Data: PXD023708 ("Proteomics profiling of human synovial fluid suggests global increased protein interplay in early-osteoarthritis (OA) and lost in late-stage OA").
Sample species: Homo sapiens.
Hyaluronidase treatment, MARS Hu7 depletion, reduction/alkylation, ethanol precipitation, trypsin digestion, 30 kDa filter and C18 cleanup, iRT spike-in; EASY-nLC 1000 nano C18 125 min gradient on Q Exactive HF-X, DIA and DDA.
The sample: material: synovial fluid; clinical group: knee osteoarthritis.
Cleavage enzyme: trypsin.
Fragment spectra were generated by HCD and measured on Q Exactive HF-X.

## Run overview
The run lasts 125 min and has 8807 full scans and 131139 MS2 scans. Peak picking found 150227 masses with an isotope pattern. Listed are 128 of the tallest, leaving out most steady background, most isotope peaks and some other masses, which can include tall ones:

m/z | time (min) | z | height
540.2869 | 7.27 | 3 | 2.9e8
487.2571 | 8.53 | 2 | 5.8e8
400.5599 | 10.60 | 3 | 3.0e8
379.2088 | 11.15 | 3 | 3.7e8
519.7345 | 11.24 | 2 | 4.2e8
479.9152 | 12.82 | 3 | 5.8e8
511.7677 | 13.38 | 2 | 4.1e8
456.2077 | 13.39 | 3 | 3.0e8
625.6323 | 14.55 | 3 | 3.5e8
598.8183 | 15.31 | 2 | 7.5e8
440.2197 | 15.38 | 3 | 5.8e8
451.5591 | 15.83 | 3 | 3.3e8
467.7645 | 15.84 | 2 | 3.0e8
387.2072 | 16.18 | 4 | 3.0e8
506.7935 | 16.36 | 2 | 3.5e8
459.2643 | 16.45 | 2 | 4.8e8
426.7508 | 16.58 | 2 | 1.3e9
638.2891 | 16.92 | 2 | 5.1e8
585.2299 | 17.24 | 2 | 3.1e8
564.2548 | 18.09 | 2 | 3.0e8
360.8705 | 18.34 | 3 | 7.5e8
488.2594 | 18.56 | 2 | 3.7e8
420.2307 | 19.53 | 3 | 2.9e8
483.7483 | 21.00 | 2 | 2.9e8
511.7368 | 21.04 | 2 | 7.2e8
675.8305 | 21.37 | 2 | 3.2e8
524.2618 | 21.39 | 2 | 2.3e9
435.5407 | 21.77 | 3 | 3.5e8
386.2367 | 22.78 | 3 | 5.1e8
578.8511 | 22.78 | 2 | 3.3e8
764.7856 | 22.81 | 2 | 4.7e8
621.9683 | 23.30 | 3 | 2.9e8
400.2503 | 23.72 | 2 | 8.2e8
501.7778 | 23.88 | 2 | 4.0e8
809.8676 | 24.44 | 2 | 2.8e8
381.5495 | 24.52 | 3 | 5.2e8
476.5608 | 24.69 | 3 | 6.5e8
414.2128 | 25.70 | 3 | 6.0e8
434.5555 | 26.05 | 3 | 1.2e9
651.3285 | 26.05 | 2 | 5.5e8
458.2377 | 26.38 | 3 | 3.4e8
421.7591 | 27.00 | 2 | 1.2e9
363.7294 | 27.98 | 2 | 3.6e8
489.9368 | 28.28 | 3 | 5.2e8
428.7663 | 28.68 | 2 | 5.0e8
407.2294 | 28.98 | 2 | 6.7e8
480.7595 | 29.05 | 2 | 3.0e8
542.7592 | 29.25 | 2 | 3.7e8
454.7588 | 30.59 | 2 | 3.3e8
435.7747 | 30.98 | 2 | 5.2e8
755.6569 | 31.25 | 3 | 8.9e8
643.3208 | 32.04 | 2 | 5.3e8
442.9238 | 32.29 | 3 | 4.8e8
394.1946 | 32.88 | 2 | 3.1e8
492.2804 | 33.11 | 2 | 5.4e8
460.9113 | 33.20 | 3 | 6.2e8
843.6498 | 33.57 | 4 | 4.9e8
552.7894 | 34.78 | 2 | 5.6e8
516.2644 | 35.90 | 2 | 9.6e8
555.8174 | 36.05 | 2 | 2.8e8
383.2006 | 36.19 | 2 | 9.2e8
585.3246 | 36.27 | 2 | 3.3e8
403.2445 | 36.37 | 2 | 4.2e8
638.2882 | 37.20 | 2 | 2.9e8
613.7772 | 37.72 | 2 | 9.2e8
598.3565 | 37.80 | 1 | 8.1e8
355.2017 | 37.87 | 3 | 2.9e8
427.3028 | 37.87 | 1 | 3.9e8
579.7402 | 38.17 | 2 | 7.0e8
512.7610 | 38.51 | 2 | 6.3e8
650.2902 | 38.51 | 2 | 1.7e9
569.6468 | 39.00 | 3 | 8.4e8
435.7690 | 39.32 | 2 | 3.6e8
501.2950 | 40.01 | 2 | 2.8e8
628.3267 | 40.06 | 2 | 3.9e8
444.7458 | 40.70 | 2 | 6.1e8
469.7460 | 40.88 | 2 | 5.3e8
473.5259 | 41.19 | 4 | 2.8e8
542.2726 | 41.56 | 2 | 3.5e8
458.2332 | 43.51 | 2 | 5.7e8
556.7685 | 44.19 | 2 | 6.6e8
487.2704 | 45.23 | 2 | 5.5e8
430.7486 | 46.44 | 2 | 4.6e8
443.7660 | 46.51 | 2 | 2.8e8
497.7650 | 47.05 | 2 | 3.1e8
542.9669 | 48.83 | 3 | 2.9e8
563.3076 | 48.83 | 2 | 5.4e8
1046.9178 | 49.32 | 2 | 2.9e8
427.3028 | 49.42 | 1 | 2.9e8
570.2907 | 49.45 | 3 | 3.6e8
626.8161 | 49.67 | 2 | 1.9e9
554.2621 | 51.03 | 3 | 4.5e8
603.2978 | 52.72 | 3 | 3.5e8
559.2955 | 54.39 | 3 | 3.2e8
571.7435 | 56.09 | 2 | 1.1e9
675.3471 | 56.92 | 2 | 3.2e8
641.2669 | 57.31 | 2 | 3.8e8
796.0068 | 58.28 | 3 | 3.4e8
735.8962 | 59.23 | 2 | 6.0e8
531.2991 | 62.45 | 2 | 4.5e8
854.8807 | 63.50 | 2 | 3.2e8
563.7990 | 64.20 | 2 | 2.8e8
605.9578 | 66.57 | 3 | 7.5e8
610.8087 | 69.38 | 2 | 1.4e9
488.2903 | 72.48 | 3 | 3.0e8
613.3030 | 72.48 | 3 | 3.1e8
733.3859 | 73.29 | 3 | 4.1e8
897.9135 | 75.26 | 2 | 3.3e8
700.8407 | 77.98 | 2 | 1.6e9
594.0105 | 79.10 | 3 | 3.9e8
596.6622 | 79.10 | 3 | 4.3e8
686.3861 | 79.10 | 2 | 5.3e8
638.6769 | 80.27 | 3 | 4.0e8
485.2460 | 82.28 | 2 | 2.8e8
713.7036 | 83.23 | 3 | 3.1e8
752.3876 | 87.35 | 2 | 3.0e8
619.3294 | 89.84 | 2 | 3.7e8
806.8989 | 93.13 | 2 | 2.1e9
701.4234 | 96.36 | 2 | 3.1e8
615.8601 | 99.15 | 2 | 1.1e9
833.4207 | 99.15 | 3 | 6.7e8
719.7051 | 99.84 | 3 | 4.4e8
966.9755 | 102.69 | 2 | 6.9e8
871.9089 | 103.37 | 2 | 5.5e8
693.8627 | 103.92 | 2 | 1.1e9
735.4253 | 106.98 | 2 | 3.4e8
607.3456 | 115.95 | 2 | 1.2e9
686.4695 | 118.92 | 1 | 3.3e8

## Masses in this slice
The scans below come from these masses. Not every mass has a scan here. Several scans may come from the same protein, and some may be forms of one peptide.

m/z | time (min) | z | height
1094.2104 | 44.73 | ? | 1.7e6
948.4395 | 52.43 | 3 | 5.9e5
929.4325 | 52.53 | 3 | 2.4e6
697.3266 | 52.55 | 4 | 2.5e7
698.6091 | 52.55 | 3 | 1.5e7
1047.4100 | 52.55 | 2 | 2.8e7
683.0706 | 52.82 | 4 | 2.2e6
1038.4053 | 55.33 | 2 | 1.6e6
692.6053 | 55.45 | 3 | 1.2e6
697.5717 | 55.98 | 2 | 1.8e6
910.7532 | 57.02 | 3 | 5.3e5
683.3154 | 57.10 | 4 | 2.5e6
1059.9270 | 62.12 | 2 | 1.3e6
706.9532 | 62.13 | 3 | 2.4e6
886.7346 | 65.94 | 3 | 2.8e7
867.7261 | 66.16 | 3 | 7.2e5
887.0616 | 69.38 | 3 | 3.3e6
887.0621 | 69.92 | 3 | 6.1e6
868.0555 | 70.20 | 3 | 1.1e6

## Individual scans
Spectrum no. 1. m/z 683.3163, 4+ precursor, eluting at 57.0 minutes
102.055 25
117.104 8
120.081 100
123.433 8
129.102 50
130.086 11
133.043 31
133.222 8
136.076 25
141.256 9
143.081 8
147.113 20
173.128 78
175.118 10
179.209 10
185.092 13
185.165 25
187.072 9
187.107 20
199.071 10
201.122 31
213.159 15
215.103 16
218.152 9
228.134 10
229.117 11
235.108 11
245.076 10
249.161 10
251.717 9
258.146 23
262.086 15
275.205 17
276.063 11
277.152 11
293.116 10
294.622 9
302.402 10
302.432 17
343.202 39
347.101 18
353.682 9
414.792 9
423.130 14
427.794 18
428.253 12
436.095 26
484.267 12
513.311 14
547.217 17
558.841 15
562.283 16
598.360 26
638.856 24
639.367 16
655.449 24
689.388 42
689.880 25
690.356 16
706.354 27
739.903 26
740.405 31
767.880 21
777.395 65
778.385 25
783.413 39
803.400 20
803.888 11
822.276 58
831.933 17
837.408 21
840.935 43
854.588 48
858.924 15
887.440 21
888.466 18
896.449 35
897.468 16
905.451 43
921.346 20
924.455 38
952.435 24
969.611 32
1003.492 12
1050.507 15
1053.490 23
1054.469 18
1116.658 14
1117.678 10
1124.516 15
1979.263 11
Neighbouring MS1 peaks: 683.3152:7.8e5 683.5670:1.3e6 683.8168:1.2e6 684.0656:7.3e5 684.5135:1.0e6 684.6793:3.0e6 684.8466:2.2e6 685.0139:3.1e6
Peptide matches:
1. SLGEC(cam)C(cam)DVEDSTTC(cam)FN(deam)AKGPLLKK (99%)
Source protein: Vitamin D-binding protein (GC, P02774)
Fragment matches:
y1	147.113
y2	275.205
y6	655.449
y8	854.588
y8^2+	427.794
y9	969.611
y10	1116.658
y10^2+	558.841
y11^2+	638.856
y12^2+	689.388
y13^2+	739.903
y14^2+	783.413
y15^2+	840.935
y16^2+	905.451
b2	201.122
b3	258.146
b5	547.217
b7	822.276
b8	921.346
y1-H2O	129.102
y1-NH3	130.086
y15-H2O^2+	831.933
y16-H2O^2+	896.449
y18-H2O^2+	1003.492
a2	173.128
internal GE	187.072
internal DV-CO	187.107
internal DV	215.103
internal VE	229.117
internal ED	245.076
internal TC(cam)	262.086
internal C(cam)D	276.063
internal GEC(cam)	347.101
internal C(cam)FN(deam)	423.130
internal C(cam)C(cam)D	436.095
Imm-E	102.055
Imm-F	120.081
Imm-C(cam)	133.043
y13^2+ 13C	740.405

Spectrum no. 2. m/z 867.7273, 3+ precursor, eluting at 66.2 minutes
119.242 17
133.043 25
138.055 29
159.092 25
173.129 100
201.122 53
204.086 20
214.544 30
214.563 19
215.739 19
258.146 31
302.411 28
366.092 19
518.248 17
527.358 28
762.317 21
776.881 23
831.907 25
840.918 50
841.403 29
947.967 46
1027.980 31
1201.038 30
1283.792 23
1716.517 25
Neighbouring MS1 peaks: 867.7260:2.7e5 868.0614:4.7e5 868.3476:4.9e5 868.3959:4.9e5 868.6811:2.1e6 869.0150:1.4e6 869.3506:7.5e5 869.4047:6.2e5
Compared with scan 1, the neutral mass is about 129.08 Da lighter. The peaks in common include that scan's b2 and b3. Shifted by that mass, divided by the ion's charge: scan 1's y16^2+ to 840.918 (y15^2+ here).
Peptide matches:
1. SLGEC(cam)C(cam)DVEDSTTC(cam)FNAKGPLLK (90%)
Source protein: Vitamin D-binding protein (GC, P02774)
Fragment matches:
y5	527.358
y15^2+	840.918
y17^2+	947.967
y18^2+	1027.980
y21^2+	1201.038
b2	201.122
b3	258.146
y15-H2O^2+	831.907
a2	173.129
Imm-C(cam)	133.043

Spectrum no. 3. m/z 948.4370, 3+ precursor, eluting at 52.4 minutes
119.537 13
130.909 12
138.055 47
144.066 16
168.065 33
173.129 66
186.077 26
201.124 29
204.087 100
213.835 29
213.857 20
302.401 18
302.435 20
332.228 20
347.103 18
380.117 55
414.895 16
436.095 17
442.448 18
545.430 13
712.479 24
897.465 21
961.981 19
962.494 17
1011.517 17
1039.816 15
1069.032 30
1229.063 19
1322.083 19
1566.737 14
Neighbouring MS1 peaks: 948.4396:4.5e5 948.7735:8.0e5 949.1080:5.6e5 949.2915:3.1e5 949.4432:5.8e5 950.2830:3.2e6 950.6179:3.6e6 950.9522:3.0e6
Peptide matches:
1. SLGEC(cam)C(cam)DVEDSTTC(cam)FNAKGPLLKK(glut) (25%)
2. SLGEC(cam)C(cam)DVEDSTTC(cam)FNAKGPLLK(glut)K (10%)
3. SLGEC(cam)C(cam)DVEDSTTC(cam)FNAK(glut)GPLLKK (5%)
The peaks do not settle the modification site.
Source protein: Vitamin D-binding protein (GC, P02774), if the peptide is right
Fragment matches for the leading candidate:
y15^2+	897.465
y16^2+	961.981
y17^2+	1011.517
y18^2+	1069.032
y20^2+	1229.063
y22^2+	1322.083
b2	201.124
a2	173.129
internal GEC(cam)	347.103
internal C(cam)C(cam)D	436.095

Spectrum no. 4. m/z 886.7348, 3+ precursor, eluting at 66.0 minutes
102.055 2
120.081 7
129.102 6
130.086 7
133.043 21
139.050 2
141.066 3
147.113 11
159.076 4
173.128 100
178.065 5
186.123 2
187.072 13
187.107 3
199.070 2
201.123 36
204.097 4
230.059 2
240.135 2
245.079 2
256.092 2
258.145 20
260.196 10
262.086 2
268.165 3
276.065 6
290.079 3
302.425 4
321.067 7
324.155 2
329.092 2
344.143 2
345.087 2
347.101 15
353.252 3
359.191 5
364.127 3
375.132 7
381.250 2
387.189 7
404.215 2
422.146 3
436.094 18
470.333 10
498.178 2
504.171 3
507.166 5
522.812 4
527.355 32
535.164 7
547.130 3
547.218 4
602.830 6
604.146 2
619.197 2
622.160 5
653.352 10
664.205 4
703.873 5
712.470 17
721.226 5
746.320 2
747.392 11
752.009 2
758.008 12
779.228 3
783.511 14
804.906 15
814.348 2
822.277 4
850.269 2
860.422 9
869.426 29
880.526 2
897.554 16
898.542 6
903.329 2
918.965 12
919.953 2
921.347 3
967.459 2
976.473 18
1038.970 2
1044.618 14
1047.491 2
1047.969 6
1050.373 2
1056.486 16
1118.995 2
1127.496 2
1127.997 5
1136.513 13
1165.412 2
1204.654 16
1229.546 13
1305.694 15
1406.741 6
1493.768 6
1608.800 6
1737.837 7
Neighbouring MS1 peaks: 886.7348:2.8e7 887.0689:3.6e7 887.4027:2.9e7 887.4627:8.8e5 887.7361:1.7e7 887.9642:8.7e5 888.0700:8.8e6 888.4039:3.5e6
Against scan 2, the neutral mass is about 57.02 Da heavier. The peaks in common include scan 2's b2, b3 and y5. Shifted by that mass, divided by the ion's charge: scan 2's y15^2+ to 869.426, y17^2+ to 976.473, y18^2+ to 1056.486, y21^2+ to 1229.546.
Peptide matches:
1. SLGEC(cam)C(cam)DVEDSTTC(cam)FNAK(cam)GPLLK (90%)
Source protein: Vitamin D-binding protein (GC, P02774)
Fragment matches:
y1	147.113
y2	260.196
y4	470.333
y5	527.355
y6	712.470
y7	783.511
y8	897.554
y9	1044.618
y9^2+	522.812
y10	1204.654
y10^2+	602.830
y11	1305.694
y11^2+	653.352
y12	1406.741
y12^2+	703.873
y13	1493.768
y13^2+	747.392
y14	1608.800
y14^2+	804.906
y15	1737.837
y15^2+	869.426
y16^2+	918.965
y17^2+	976.473
y18^2+	1056.486
y19^2+	1136.513
y21^2+	1229.546
b2	201.123
b3	258.145
b4	387.189
b5	547.218
b7	822.277
b8	921.347
b9	1050.373
b10	1165.412
y1-H2O	129.102
y1-NH3	130.086
y8-NH3	880.526
y15-H2O^2+	860.422
y17-H2O^2+	967.459
y18-H2O^2+	1047.491
y18-NH3^2+	1047.969
y19-H2O^2+	1127.496
y19-NH3^2+	1127.997
b3-H2O	240.135
b8-H2O	903.329
a2	173.128
a4	359.191
internal GE-CO	159.076
internal GE	187.072
internal ED	245.079
internal TC(cam)	262.086
internal GPL	268.165
internal C(cam)D	276.065
internal EC(cam)	290.079
internal C(cam)C(cam)	321.067
internal GEC(cam)-H2O	329.092
internal DVE	344.143
internal GEC(cam)	347.101
internal C(cam)DV	375.132
internal GPLL	381.250
internal C(cam)FN	422.146
internal C(cam)C(cam)D	436.094
internal C(cam)C(cam)DV	535.164
Imm-E	102.055
Imm-F	120.081
Imm-C(cam)	133.043

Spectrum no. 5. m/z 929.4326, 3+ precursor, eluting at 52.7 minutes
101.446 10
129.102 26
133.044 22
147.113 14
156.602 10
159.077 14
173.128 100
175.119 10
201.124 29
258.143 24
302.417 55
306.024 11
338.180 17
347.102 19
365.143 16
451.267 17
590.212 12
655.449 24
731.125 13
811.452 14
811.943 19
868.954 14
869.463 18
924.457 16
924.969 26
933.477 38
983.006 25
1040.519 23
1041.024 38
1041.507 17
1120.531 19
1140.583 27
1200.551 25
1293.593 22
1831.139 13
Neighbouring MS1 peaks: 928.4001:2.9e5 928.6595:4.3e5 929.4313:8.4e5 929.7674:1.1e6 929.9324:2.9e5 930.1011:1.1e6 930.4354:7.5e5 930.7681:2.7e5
Peptide matches:
1. SLGEC(cam)C(cam)DVEDSTTC(cam)FNAK(cam)GPLLKK (30%)
2. SLGEC(cam)C(cam)DVEDSTTC(cam)FNAKGPLLK(cam)K (5%)
The peaks do not settle the modification site.
Source protein: Vitamin D-binding protein (GC, P02774), if the peptide is right
Fragment matches for the leading candidate:
y1	147.113
y6	655.449
y14^2+	811.452
y15^2+	868.954
y16^2+	933.477
y17^2+	983.006
y18^2+	1040.519
y19^2+	1120.531
y20^2+	1200.551
y22^2+	1293.593
b2	201.124
b3	258.143
y1-H2O	129.102
y16-H2O^2+	924.457
y16-NH3^2+	924.969
a2	173.128
internal GEC(cam)	347.102
Imm-C(cam)	133.044
y15^2+ 13C	869.463
y18^2+ 13C	1041.024

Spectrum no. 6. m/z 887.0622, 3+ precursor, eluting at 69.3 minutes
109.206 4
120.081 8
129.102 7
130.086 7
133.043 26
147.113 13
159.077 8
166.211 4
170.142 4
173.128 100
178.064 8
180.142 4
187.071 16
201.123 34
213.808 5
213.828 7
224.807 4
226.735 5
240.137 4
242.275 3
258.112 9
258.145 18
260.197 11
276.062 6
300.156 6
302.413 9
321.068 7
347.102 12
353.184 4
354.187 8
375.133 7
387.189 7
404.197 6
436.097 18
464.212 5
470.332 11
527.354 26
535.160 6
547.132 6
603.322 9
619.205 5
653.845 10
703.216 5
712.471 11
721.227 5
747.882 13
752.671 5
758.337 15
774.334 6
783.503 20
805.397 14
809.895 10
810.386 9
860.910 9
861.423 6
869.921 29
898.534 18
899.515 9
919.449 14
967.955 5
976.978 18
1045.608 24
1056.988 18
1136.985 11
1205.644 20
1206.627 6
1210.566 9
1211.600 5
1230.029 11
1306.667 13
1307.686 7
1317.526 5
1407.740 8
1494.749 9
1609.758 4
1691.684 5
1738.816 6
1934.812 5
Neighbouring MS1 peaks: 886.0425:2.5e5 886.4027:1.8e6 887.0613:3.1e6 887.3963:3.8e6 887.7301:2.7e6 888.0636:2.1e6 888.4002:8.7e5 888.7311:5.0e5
Relative to scan 4, this peptide measures about 0.98 Da heavier. The peaks in common include that scan's b2, b3, b4, y1, y2, y4 and y5. Shifted by that mass, divided by the ion's charge: scan 4's y8 to 898.534, y9 to 1045.608, y10 to 1205.644, y10^2+ to 603.322, y11 to 1306.667.
Peptide matches:
1. SLGEC(cam)C(cam)DVEDSTTC(cam)FNAK(cm)GPLLK (70%)
Source protein: Vitamin D-binding protein (GC, P02774), if the peptide is right
Fragment matches:
y1	147.113
y2	260.197
y4	470.332
y5	527.354
y8	898.534
y9	1045.608
y10	1205.644
y10^2+	603.322
y11	1306.667
y11^2+	653.845
y12	1407.740
y13	1494.749
y13^2+	747.882
y14	1609.758
y14^2+	805.397
y15	1738.816
y15^2+	869.921
y16^2+	919.449
y17^2+	976.978
y18^2+	1056.988
y19^2+	1136.985
y21^2+	1230.029
b2	201.123
b3	258.145
b4	387.189
y1-H2O	129.102
y1-NH3	130.086
y15-H2O^2+	860.910
y15-NH3^2+	861.423
y17-H2O^2+	967.955
b3-H2O	240.137
a2	173.128
internal GE-CO	159.077
internal GE	187.071
internal C(cam)D	276.062
internal LGE	300.156
internal C(cam)C(cam)	321.068
internal GEC(cam)	347.102
internal C(cam)DV	375.133
internal C(cam)C(cam)D	436.097
internal C(cam)C(cam)DV	535.160
Imm-F	120.081
Imm-C(cam)	133.043

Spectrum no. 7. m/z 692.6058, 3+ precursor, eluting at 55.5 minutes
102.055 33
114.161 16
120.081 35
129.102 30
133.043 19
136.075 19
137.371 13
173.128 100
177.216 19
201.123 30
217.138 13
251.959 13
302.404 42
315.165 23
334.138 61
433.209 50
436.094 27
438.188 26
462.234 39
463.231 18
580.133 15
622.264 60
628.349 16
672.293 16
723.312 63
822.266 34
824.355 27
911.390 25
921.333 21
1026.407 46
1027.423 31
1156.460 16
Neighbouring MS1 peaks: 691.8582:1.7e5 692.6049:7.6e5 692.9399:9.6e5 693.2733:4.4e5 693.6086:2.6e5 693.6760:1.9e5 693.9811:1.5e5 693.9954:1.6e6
Relative to scan 4, the neutral mass is about 582.39 Da lighter. Recurring here: scan 4's b2, b7 and b8. Shifted by that mass: that scan's y8 to 315.165 (y3 here), y9 to 462.234 (y4 here), y10 to 622.264 (y5 here), y11 to 723.312 (y6 here), y12 to 824.355 (y7 here).
Peptide matches:
1. SLGEC(cam)C(cam)DVEDSTTC(cam)FN(-nh3)AK (75%)
Source protein: Vitamin D-binding protein (GC, P02774), if the peptide is right
Fragment matches:
y3	315.165
y4	462.234
y5	622.264
y6	723.312
y7	824.355
y8	911.390
y9	1026.407
b2	201.123
b7	822.266
b8	921.333
y1-H2O	129.102
a2	173.128
internal C(cam)C(cam)D	436.094
Imm-E	102.055
Imm-F	120.081
Imm-C(cam)	133.043

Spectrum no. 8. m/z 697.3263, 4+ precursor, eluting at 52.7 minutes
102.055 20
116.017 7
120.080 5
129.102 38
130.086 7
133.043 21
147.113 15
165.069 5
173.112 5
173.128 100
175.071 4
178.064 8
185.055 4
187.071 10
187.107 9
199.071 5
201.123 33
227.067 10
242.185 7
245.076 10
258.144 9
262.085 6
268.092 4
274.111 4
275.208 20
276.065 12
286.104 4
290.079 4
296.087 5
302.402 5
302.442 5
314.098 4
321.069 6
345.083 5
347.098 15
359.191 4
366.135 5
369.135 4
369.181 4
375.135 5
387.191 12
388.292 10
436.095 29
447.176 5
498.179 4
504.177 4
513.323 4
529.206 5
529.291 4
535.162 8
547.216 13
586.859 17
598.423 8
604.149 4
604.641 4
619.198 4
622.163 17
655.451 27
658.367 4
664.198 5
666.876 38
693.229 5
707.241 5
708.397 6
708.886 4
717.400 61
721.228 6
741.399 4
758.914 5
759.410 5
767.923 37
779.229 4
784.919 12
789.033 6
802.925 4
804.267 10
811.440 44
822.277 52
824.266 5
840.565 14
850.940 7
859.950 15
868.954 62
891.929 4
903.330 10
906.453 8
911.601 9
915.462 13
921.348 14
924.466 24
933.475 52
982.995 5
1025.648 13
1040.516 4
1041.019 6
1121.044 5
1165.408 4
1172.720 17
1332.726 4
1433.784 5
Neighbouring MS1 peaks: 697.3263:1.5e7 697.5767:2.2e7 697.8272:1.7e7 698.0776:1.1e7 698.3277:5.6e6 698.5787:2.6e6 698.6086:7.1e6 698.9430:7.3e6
Relative to scan 1, the neutral mass is about 56.04 Da heavier. Recurring here: that scan's b2, b3, b5, b7, b8, y1, y2 and y6. Shifted by that mass, divided by the ion's charge: scan 1's y9 to 1025.648, y10 to 1172.720, y10^2+ to 586.859, y11^2+ to 666.876, y12^2+ to 717.400.
Peptide matches:
1. SLGEC(cam)C(cam)DVEDSTTC(cam)FNAK(cam)GPLLKK (90%)
Source protein: Vitamin D-binding protein (GC, P02774)
Fragment matches:
y1	147.113
y2	275.208
y3	388.292
y5	598.423
y6	655.451
y7	840.565
y8	911.601
y9	1025.648
y9^2+	513.323
y10	1172.720
y10^2+	586.859
y11	1332.726
y11^2+	666.876
y12	1433.784
y12^2+	717.400
y13^2+	767.923
y14^2+	811.440
y15^2+	868.954
y16^2+	933.475
y17^2+	982.995
y18^2+	1040.516
b2	201.123
b3	258.144
b4	387.191
b5	547.216
b6	707.241
b7	822.277
b8	921.348
b10	1165.408
y1-H2O	129.102
y1-NH3	130.086
y11-NH3^2+	658.367
y12-H2O^2+	708.397
y12-NH3^2+	708.886
y13-H2O^2+	758.914
y13-NH3^2+	759.410
y14-NH3^2+	802.925
y15-H2O^2+	859.950
y16-H2O^2+	924.466
b4-H2O	369.181
b5-H2O	529.206
b7-H2O	804.267
b8-H2O	903.330
a2	173.128
a4	359.191
internal GE	187.071
internal ED-H2O	227.067
internal LK	242.185
internal ED	245.076
internal TC(cam)	262.085
internal C(cam)D	276.065
internal EC(cam)	290.079
internal C(cam)C(cam)	321.069
internal C(cam)DV	375.135
internal C(cam)C(cam)D	436.095
internal C(cam)DVE	504.177
internal C(cam)C(cam)DV	535.162
Imm-E	102.055
Imm-F	120.080
Imm-C(cam)	133.043
y18^2+ 13C	1041.019

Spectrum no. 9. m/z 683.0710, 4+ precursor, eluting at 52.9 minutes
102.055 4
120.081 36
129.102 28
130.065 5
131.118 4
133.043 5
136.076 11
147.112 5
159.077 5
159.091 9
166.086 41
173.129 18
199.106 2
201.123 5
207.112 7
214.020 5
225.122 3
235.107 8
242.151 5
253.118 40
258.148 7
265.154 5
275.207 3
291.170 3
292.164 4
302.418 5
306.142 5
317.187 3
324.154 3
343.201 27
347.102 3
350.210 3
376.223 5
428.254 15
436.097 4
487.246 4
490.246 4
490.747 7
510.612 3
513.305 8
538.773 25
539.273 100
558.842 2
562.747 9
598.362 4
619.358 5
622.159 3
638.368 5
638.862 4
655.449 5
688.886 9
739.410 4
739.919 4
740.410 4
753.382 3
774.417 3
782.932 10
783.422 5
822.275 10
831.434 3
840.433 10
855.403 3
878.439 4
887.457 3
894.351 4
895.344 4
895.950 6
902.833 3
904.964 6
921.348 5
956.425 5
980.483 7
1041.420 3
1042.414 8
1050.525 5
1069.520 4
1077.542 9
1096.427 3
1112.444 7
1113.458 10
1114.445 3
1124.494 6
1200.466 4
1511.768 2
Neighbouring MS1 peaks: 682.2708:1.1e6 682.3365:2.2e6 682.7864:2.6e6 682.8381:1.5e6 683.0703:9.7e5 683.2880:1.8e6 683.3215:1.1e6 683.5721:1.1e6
Compared with scan 8, the neutral mass is about 57.02 Da lighter. Recurring here: scan 8's b2, b3, b7, b8, y1, y2 and y6. Shifted by that mass, divided by the ion's charge: scan 8's y11^2+ to 638.368, y12^2+ to 688.886, y13^2+ to 739.410, y14^2+ to 782.932, y15^2+ to 840.433.
Peptide matches:
1. SLGEC(cam)C(cam)DVEDSTTC(cam)FNAKGPLLKK (99%)
Source protein: Vitamin D-binding protein (GC, P02774)
Fragment matches:
y1	147.112
y2	275.207
y6	655.449
y11^2+	638.368
y12^2+	688.886
y13^2+	739.410
y14^2+	782.932
y15^2+	840.433
y16^2+	904.964
b2	201.123
b3	258.148
b7	822.275
b8	921.348
y1-H2O	129.102
y14-NH3^2+	774.417
y15-H2O^2+	831.434
y16-H2O^2+	895.950
a2	173.129
internal GEC(cam)	347.102
internal C(cam)C(cam)D	436.097
Imm-E	102.055
Imm-F	120.081
Imm-C(cam)	133.043

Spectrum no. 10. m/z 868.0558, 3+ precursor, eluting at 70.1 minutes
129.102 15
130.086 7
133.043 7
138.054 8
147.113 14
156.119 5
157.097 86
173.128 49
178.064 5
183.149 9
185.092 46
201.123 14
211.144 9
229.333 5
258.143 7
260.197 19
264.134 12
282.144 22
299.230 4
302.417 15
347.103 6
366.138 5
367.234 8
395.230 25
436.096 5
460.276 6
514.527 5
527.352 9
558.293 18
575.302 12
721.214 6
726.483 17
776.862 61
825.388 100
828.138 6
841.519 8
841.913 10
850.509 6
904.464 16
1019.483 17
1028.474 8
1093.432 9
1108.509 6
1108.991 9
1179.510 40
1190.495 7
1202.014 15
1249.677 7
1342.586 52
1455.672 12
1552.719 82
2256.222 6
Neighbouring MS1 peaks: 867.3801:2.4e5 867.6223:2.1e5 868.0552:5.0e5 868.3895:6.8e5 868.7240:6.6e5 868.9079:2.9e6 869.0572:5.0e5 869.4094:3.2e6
Compared with scan 2, this peptide measures about 0.99 Da heavier. The peaks in common include that scan's b2, b3 and y5. Shifted by that mass, divided by the ion's charge: scan 2's y18^2+ to 1028.474.
Peptide matches:
1. SLGEC(cam)C(cam)DVEDSTTC(cam)FN(deam)AKGPLLK (90%)
Source protein: Vitamin D-binding protein (GC, P02774)
Fragment matches:
y1	147.113
y2	260.197
y5	527.352
y7	726.483
y8	841.519
y11	1249.677
y18^2+	1028.474
y19^2+	1108.509
b2	201.123
b3	258.143
y1-H2O	129.102
y1-NH3	130.086
y18-H2O^2+	1019.483
a2	173.128
Imm-C(cam)	133.043

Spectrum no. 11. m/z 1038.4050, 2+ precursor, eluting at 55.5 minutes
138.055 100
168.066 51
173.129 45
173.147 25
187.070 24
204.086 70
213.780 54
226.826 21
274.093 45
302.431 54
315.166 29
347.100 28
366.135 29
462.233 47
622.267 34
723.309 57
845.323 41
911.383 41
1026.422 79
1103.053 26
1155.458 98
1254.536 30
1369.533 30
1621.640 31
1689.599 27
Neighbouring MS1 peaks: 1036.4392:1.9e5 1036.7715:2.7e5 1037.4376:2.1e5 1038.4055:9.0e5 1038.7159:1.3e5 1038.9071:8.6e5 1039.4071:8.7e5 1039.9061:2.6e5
Against scan 4, this peptide measures about 582.39 Da lighter. Moved by the same mass: that scan's y8 to 315.166 (y3 here), y9 to 462.233 (y4 here), y10 to 622.267 (y5 here), y11 to 723.309 (y6 here), y13 to 911.383 (y8 here).
Peptide matches:
1. SLGEC(cam)C(cam)DVEDSTTC(cam)FN(-nh3)AK (75%)
Source protein: Vitamin D-binding protein (GC, P02774), if the peptide is right
Fragment matches:
y3	315.166
y4	462.233
y5	622.267
y6	723.309
y8	911.383
y9	1026.422
y10	1155.458
y11	1254.536
y12	1369.533
y14	1689.599
y14^2+	845.323
a2	173.129
internal GE	187.070
internal GEC(cam)	347.100

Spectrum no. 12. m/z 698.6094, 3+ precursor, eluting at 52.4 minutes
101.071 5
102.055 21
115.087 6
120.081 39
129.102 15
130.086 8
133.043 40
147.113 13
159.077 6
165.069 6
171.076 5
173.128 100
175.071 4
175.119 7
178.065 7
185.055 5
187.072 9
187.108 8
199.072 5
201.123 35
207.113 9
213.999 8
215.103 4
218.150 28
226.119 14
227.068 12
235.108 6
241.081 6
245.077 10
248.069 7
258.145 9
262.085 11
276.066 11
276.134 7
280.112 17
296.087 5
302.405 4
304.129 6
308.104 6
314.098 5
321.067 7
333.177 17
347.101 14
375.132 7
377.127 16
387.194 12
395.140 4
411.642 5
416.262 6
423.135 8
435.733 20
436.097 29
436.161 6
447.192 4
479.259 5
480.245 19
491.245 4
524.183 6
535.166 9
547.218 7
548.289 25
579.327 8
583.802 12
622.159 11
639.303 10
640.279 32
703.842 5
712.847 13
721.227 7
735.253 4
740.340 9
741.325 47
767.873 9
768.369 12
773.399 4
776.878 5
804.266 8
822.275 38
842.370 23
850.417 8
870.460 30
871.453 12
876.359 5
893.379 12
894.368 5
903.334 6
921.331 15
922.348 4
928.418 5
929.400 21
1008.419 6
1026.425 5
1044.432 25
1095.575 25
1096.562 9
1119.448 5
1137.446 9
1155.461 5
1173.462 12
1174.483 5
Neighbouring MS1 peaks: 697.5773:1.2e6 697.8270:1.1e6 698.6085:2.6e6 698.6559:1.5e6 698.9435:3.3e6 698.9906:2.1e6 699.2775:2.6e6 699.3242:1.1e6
Compared with scan 10, the neutral mass is about 508.34 Da lighter. Recurring here: that scan's b2, b3 and y1. Shifted by that mass: that scan's y7 to 218.150 (y2 here), y8 to 333.177 (y3 here), y11 to 741.325 (y6 here).
Peptide matches:
1. SLGEC(cam)C(cam)DVEDSTTC(cam)FN(deam)AK (99%)
Source protein: Vitamin D-binding protein (GC, P02774)
Fragment matches:
y1	147.113
y2	218.150
y3	333.177
y4	480.245
y5	640.279
y6	741.325
y7	842.370
y8	929.400
y9	1044.432
y10	1173.462
b2	201.123
b3	258.145
b5	547.218
b7	822.275
y1-H2O	129.102
y1-NH3	130.086
y9-H2O	1026.425
y10-H2O	1155.461
b7-H2O	804.266
b8-H2O	903.334
a2	173.128
internal GE-CO	159.077
internal GE	187.072
internal DV-CO	187.108
internal DV	215.103
internal ED-H2O	227.068
internal ED	245.077
internal C(cam)D-CO	248.069
internal TC(cam)	262.085
internal C(cam)D	276.066
internal C(cam)F-CO	280.112
internal C(cam)F	308.104
internal C(cam)C(cam)	321.067
internal GEC(cam)	347.101
internal C(cam)DV	375.132
internal C(cam)FN(deam)	423.135
internal C(cam)C(cam)D	436.097
internal TC(cam)FN(deam)	524.183
internal C(cam)C(cam)DV	535.166
Imm-E	102.055
Imm-F	120.081
Imm-C(cam)	133.043

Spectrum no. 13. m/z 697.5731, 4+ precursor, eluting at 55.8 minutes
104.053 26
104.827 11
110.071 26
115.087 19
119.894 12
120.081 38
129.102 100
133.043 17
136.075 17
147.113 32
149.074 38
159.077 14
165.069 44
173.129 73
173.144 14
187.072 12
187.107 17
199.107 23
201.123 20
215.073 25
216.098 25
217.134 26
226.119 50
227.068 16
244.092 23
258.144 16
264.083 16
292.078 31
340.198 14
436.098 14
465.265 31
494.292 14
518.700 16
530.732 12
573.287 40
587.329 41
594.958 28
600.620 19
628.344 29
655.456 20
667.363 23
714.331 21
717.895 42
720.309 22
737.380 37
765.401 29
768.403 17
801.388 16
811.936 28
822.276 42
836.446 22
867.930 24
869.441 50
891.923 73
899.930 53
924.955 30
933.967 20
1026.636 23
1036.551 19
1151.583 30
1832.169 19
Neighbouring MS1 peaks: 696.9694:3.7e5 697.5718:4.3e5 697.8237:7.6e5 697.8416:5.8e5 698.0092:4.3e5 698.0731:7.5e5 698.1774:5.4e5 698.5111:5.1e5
Relative to scan 8, this peptide measures about 0.99 Da heavier. Recurring here: scan 8's b2, b3, b7, y1 and y6. Moved by the same mass, divided by the ion's charge: scan 8's y9 to 1026.636, y11^2+ to 667.363, y12^2+ to 717.895, y13^2+ to 768.403, y14^2+ to 811.936.
Peptide matches:
1. SLGEC(cam)C(cam)DVEDSTTC(cam)FNAK(cm)GPLLKK (65%)
Source protein: Vitamin D-binding protein (GC, P02774), if the peptide is right
Fragment matches:
y1	147.113
y6	655.456
y9	1026.636
y11^2+	667.363
y12^2+	717.895
y13^2+	768.403
y14^2+	811.936
y15^2+	869.441
y16^2+	933.967
b2	201.123
b3	258.144
b7	822.276
y1-H2O	129.102
y16-H2O^2+	924.955
a2	173.129
internal C(cam)C(cam)D	436.098
Imm-F	120.081
Imm-C(cam)	133.043

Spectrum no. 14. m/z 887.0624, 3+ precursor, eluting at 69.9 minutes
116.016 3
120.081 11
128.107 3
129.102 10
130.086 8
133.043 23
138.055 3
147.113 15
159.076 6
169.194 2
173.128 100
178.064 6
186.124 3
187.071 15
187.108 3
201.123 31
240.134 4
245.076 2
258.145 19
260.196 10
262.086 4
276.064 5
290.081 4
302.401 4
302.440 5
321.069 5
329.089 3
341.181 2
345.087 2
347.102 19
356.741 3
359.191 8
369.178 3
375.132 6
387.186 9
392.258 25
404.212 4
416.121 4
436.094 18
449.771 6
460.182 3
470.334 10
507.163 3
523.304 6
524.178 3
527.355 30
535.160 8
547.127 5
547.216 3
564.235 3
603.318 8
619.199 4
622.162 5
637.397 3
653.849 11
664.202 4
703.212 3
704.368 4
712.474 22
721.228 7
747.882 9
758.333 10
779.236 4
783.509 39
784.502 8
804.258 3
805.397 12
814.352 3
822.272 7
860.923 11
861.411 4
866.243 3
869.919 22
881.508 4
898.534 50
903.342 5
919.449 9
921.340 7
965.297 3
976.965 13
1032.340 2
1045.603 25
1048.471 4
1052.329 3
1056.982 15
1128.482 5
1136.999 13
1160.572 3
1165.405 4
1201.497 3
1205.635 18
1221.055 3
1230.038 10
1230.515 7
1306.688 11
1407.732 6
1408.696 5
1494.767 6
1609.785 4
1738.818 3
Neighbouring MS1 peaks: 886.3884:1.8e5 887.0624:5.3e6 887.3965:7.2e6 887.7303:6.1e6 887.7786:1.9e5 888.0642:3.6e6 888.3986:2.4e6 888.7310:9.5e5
Relative to scan 4, this peptide measures about 0.98 Da heavier. Shared peaks include that scan's b5, b7, b8, b10, y1, y2, y4 and y5. Shifted by that mass, divided by the ion's charge: scan 4's y7 to 784.502, y8 to 898.534, y9 to 1045.603, y9^2+ to 523.304, y10 to 1205.635.
Peptide matches:
1. SLGEC(cam)C(cam)DVEDSTTC(cam)FNAK(cm)GPLLK (75%)
Source protein: Vitamin D-binding protein (GC, P02774), if the peptide is right
Fragment matches:
y1	147.113
y2	260.196
y4	470.334
y5	527.355
y7	784.502
y8	898.534
y8^2+	449.771
y9	1045.603
y9^2+	523.304
y10	1205.635
y10^2+	603.318
y11	1306.688
y11^2+	653.849
y12	1407.732
y12^2+	704.368
y13	1494.767
y13^2+	747.882
y14	1609.785
y14^2+	805.397
y15	1738.818
y15^2+	869.919
y16^2+	919.449
y17^2+	976.965
y18^2+	1056.982
y19^2+	1136.999
y21^2+	1230.038
b2	201.123
b3	258.145
b4	387.186
b5	547.216
b7	822.272
b8	921.340
b10	1165.405
y1-H2O	129.102
y1-NH3	130.086
y8-NH3	881.508
y15-H2O^2+	860.923
y15-NH3^2+	861.411
y18-NH3^2+	1048.471
y19-NH3^2+	1128.482
b3-H2O	240.134
b4-H2O	369.178
b7-H2O	804.258
b8-H2O	903.342
a2	173.128
a4	359.191
internal GE-CO	159.076
internal GE	187.071
internal ED	245.076
internal TC(cam)	262.086
internal C(cam)D	276.064
internal EC(cam)	290.081
internal C(cam)C(cam)	321.069
internal GEC(cam)-H2O	329.089
internal K(cm)GP	341.181
internal GEC(cam)	347.102
internal C(cam)DV	375.132
internal C(cam)C(cam)D	436.094
internal LGEC(cam)	460.182
internal C(cam)C(cam)DV	535.160
Imm-F	120.081
Imm-C(cam)	133.043

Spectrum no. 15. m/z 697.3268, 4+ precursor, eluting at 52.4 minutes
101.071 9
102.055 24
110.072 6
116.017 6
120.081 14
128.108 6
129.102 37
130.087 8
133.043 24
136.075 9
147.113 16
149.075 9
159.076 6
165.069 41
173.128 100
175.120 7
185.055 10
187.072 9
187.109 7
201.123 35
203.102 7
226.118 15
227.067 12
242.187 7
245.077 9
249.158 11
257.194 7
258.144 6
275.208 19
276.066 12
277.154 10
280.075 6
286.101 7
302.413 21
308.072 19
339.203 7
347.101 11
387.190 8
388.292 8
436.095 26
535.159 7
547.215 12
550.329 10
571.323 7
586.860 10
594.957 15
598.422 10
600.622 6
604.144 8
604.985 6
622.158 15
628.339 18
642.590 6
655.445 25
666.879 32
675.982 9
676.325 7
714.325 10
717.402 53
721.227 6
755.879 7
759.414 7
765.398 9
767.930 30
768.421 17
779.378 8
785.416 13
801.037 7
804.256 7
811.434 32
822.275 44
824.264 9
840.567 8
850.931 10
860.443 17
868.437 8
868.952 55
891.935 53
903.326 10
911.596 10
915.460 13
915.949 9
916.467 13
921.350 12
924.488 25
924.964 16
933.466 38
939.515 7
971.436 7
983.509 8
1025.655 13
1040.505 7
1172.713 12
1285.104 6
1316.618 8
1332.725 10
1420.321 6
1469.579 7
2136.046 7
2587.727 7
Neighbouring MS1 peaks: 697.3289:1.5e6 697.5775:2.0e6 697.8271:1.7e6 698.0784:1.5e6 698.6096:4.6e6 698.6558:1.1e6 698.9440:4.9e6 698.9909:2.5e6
The same precursor as scan 8 and at about the same time. Recurring here: that scan's y11, y11^2+, y12^2+, y13^2+, y14^2+, y15^2+, y16^2+ and y18^2+.
Peptide matches:
1. SLGEC(cam)C(cam)DVEDSTTC(cam)FNAK(cam)GPLLKK (90%)
Source protein: Vitamin D-binding protein (GC, P02774)
Fragment matches:
y1	147.113
y2	275.208
y3	388.292
y5	598.422
y6	655.445
y7	840.567
y8	911.596
y9	1025.655
y10	1172.713
y10^2+	586.860
y11	1332.725
y11^2+	666.879
y12^2+	717.402
y13^2+	767.930
y14^2+	811.434
y15^2+	868.952
y16^2+	933.466
y18^2+	1040.505
b2	201.123
b3	258.144
b4	387.190
b5	547.215
b7	822.275
b8	921.350
y1-H2O	129.102
y1-NH3	130.087
y13-NH3^2+	759.414
y15-NH3^2+	860.443
y16-H2O^2+	924.488
y16-NH3^2+	924.964
b7-H2O	804.256
b8-H2O	903.326
a2	173.128
internal GE-CO	159.076
internal GE	187.072
internal TT	203.102
internal ED-H2O	227.067
internal LK	242.187
internal ED	245.077
internal C(cam)D	276.066
internal GEC(cam)	347.101
internal C(cam)C(cam)D	436.095
Imm-E	102.055
Imm-F	120.081
Imm-C(cam)	133.043

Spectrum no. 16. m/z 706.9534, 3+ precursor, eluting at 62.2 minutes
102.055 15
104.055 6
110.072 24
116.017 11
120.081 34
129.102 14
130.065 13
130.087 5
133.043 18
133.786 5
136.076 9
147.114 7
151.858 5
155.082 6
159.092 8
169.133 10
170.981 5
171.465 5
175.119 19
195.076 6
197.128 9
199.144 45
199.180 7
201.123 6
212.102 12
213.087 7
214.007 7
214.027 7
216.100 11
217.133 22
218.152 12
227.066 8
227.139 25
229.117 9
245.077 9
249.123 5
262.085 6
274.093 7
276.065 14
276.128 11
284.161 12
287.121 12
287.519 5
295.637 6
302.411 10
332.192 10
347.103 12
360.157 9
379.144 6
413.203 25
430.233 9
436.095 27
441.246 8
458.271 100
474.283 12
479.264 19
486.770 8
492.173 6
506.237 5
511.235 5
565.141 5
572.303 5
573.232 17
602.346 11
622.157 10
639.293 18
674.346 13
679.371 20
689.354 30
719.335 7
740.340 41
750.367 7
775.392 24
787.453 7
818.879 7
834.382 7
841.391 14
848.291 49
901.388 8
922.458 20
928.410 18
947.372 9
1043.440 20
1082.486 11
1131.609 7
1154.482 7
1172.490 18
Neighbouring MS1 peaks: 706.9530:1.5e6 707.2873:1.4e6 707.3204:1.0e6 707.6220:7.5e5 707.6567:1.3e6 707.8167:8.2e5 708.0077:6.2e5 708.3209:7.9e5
Peptide matches:
1. (+26)-SLGEC(cam)C(cam)DVEDSTTC(cam)FNAK (85%)
Source protein: Vitamin D-binding protein (GC, P02774)
Fragment matches:
y1	147.114
y2	218.152
y3	332.192
y4	479.264
y5	639.293
y6	740.340
y7	841.391
y8	928.410
y9	1043.440
y10	1172.490
b2	227.139
b3	284.161
b4	413.203
b5	573.232
b7	848.291
b8	947.372
y1-H2O	129.102
y1-NH3	130.087
y2-NH3	201.123
y10-H2O	1154.482
a2	199.144
internal GEC(cam)	347.103
internal C(cam)C(cam)D	436.095
internal EC(cam)C(cam)D	565.141
Imm-E	102.055
Imm-F	120.081
Imm-C(cam)	133.043

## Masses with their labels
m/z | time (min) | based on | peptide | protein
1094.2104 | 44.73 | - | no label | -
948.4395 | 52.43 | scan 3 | SLGEC(cam)C(cam)DVEDSTTC(cam)FNAKGPLLKK(glut) (only a guess) | GC, if the peptide is right
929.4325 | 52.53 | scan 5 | SLGEC(cam)C(cam)DVEDSTTC(cam)FNAK(cam)GPLLKK (only a guess) | GC, if the peptide is right
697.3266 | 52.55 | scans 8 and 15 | SLGEC(cam)C(cam)DVEDSTTC(cam)FNAK(cam)GPLLKK | GC
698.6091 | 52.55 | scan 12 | SLGEC(cam)C(cam)DVEDSTTC(cam)FN(deam)AK | GC
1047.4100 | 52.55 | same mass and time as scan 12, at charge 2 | SLGEC(cam)C(cam)DVEDSTTC(cam)FN(deam)AK | GC
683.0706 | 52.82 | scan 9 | SLGEC(cam)C(cam)DVEDSTTC(cam)FNAKGPLLKK | GC
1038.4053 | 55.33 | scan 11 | SLGEC(cam)C(cam)DVEDSTTC(cam)FN(-nh3)AK (uncertain) | GC, if the peptide is right
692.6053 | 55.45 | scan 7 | SLGEC(cam)C(cam)DVEDSTTC(cam)FN(-nh3)AK (uncertain) | GC, if the peptide is right
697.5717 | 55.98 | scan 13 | SLGEC(cam)C(cam)DVEDSTTC(cam)FNAK(cm)GPLLKK (uncertain) | GC, if the peptide is right
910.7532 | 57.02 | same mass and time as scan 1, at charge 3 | SLGEC(cam)C(cam)DVEDSTTC(cam)FN(deam)AKGPLLKK | GC
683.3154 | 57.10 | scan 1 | SLGEC(cam)C(cam)DVEDSTTC(cam)FN(deam)AKGPLLKK | GC
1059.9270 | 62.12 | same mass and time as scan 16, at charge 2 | (+26)-SLGEC(cam)C(cam)DVEDSTTC(cam)FNAK | GC
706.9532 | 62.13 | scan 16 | (+26)-SLGEC(cam)C(cam)DVEDSTTC(cam)FNAK | GC
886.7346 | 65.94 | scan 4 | SLGEC(cam)C(cam)DVEDSTTC(cam)FNAK(cam)GPLLK | GC
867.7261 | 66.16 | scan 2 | SLGEC(cam)C(cam)DVEDSTTC(cam)FNAKGPLLK | GC
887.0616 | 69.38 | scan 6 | SLGEC(cam)C(cam)DVEDSTTC(cam)FNAK(cm)GPLLK (uncertain) | GC, if the peptide is right
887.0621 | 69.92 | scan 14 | SLGEC(cam)C(cam)DVEDSTTC(cam)FNAK(cm)GPLLK (uncertain) | GC, if the peptide is right
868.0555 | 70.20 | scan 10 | SLGEC(cam)C(cam)DVEDSTTC(cam)FN(deam)AKGPLLK | GC

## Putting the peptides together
- Scans 1, 2, 4, 8, 9, 10, 12, 15 and 16: 3 peptides of Vitamin D-binding protein (GC, P02774). These scans cover residues 371-394 of its 474 residues. Scans 3, 5, 6, 7, 11, 13 and 14 may belong here too.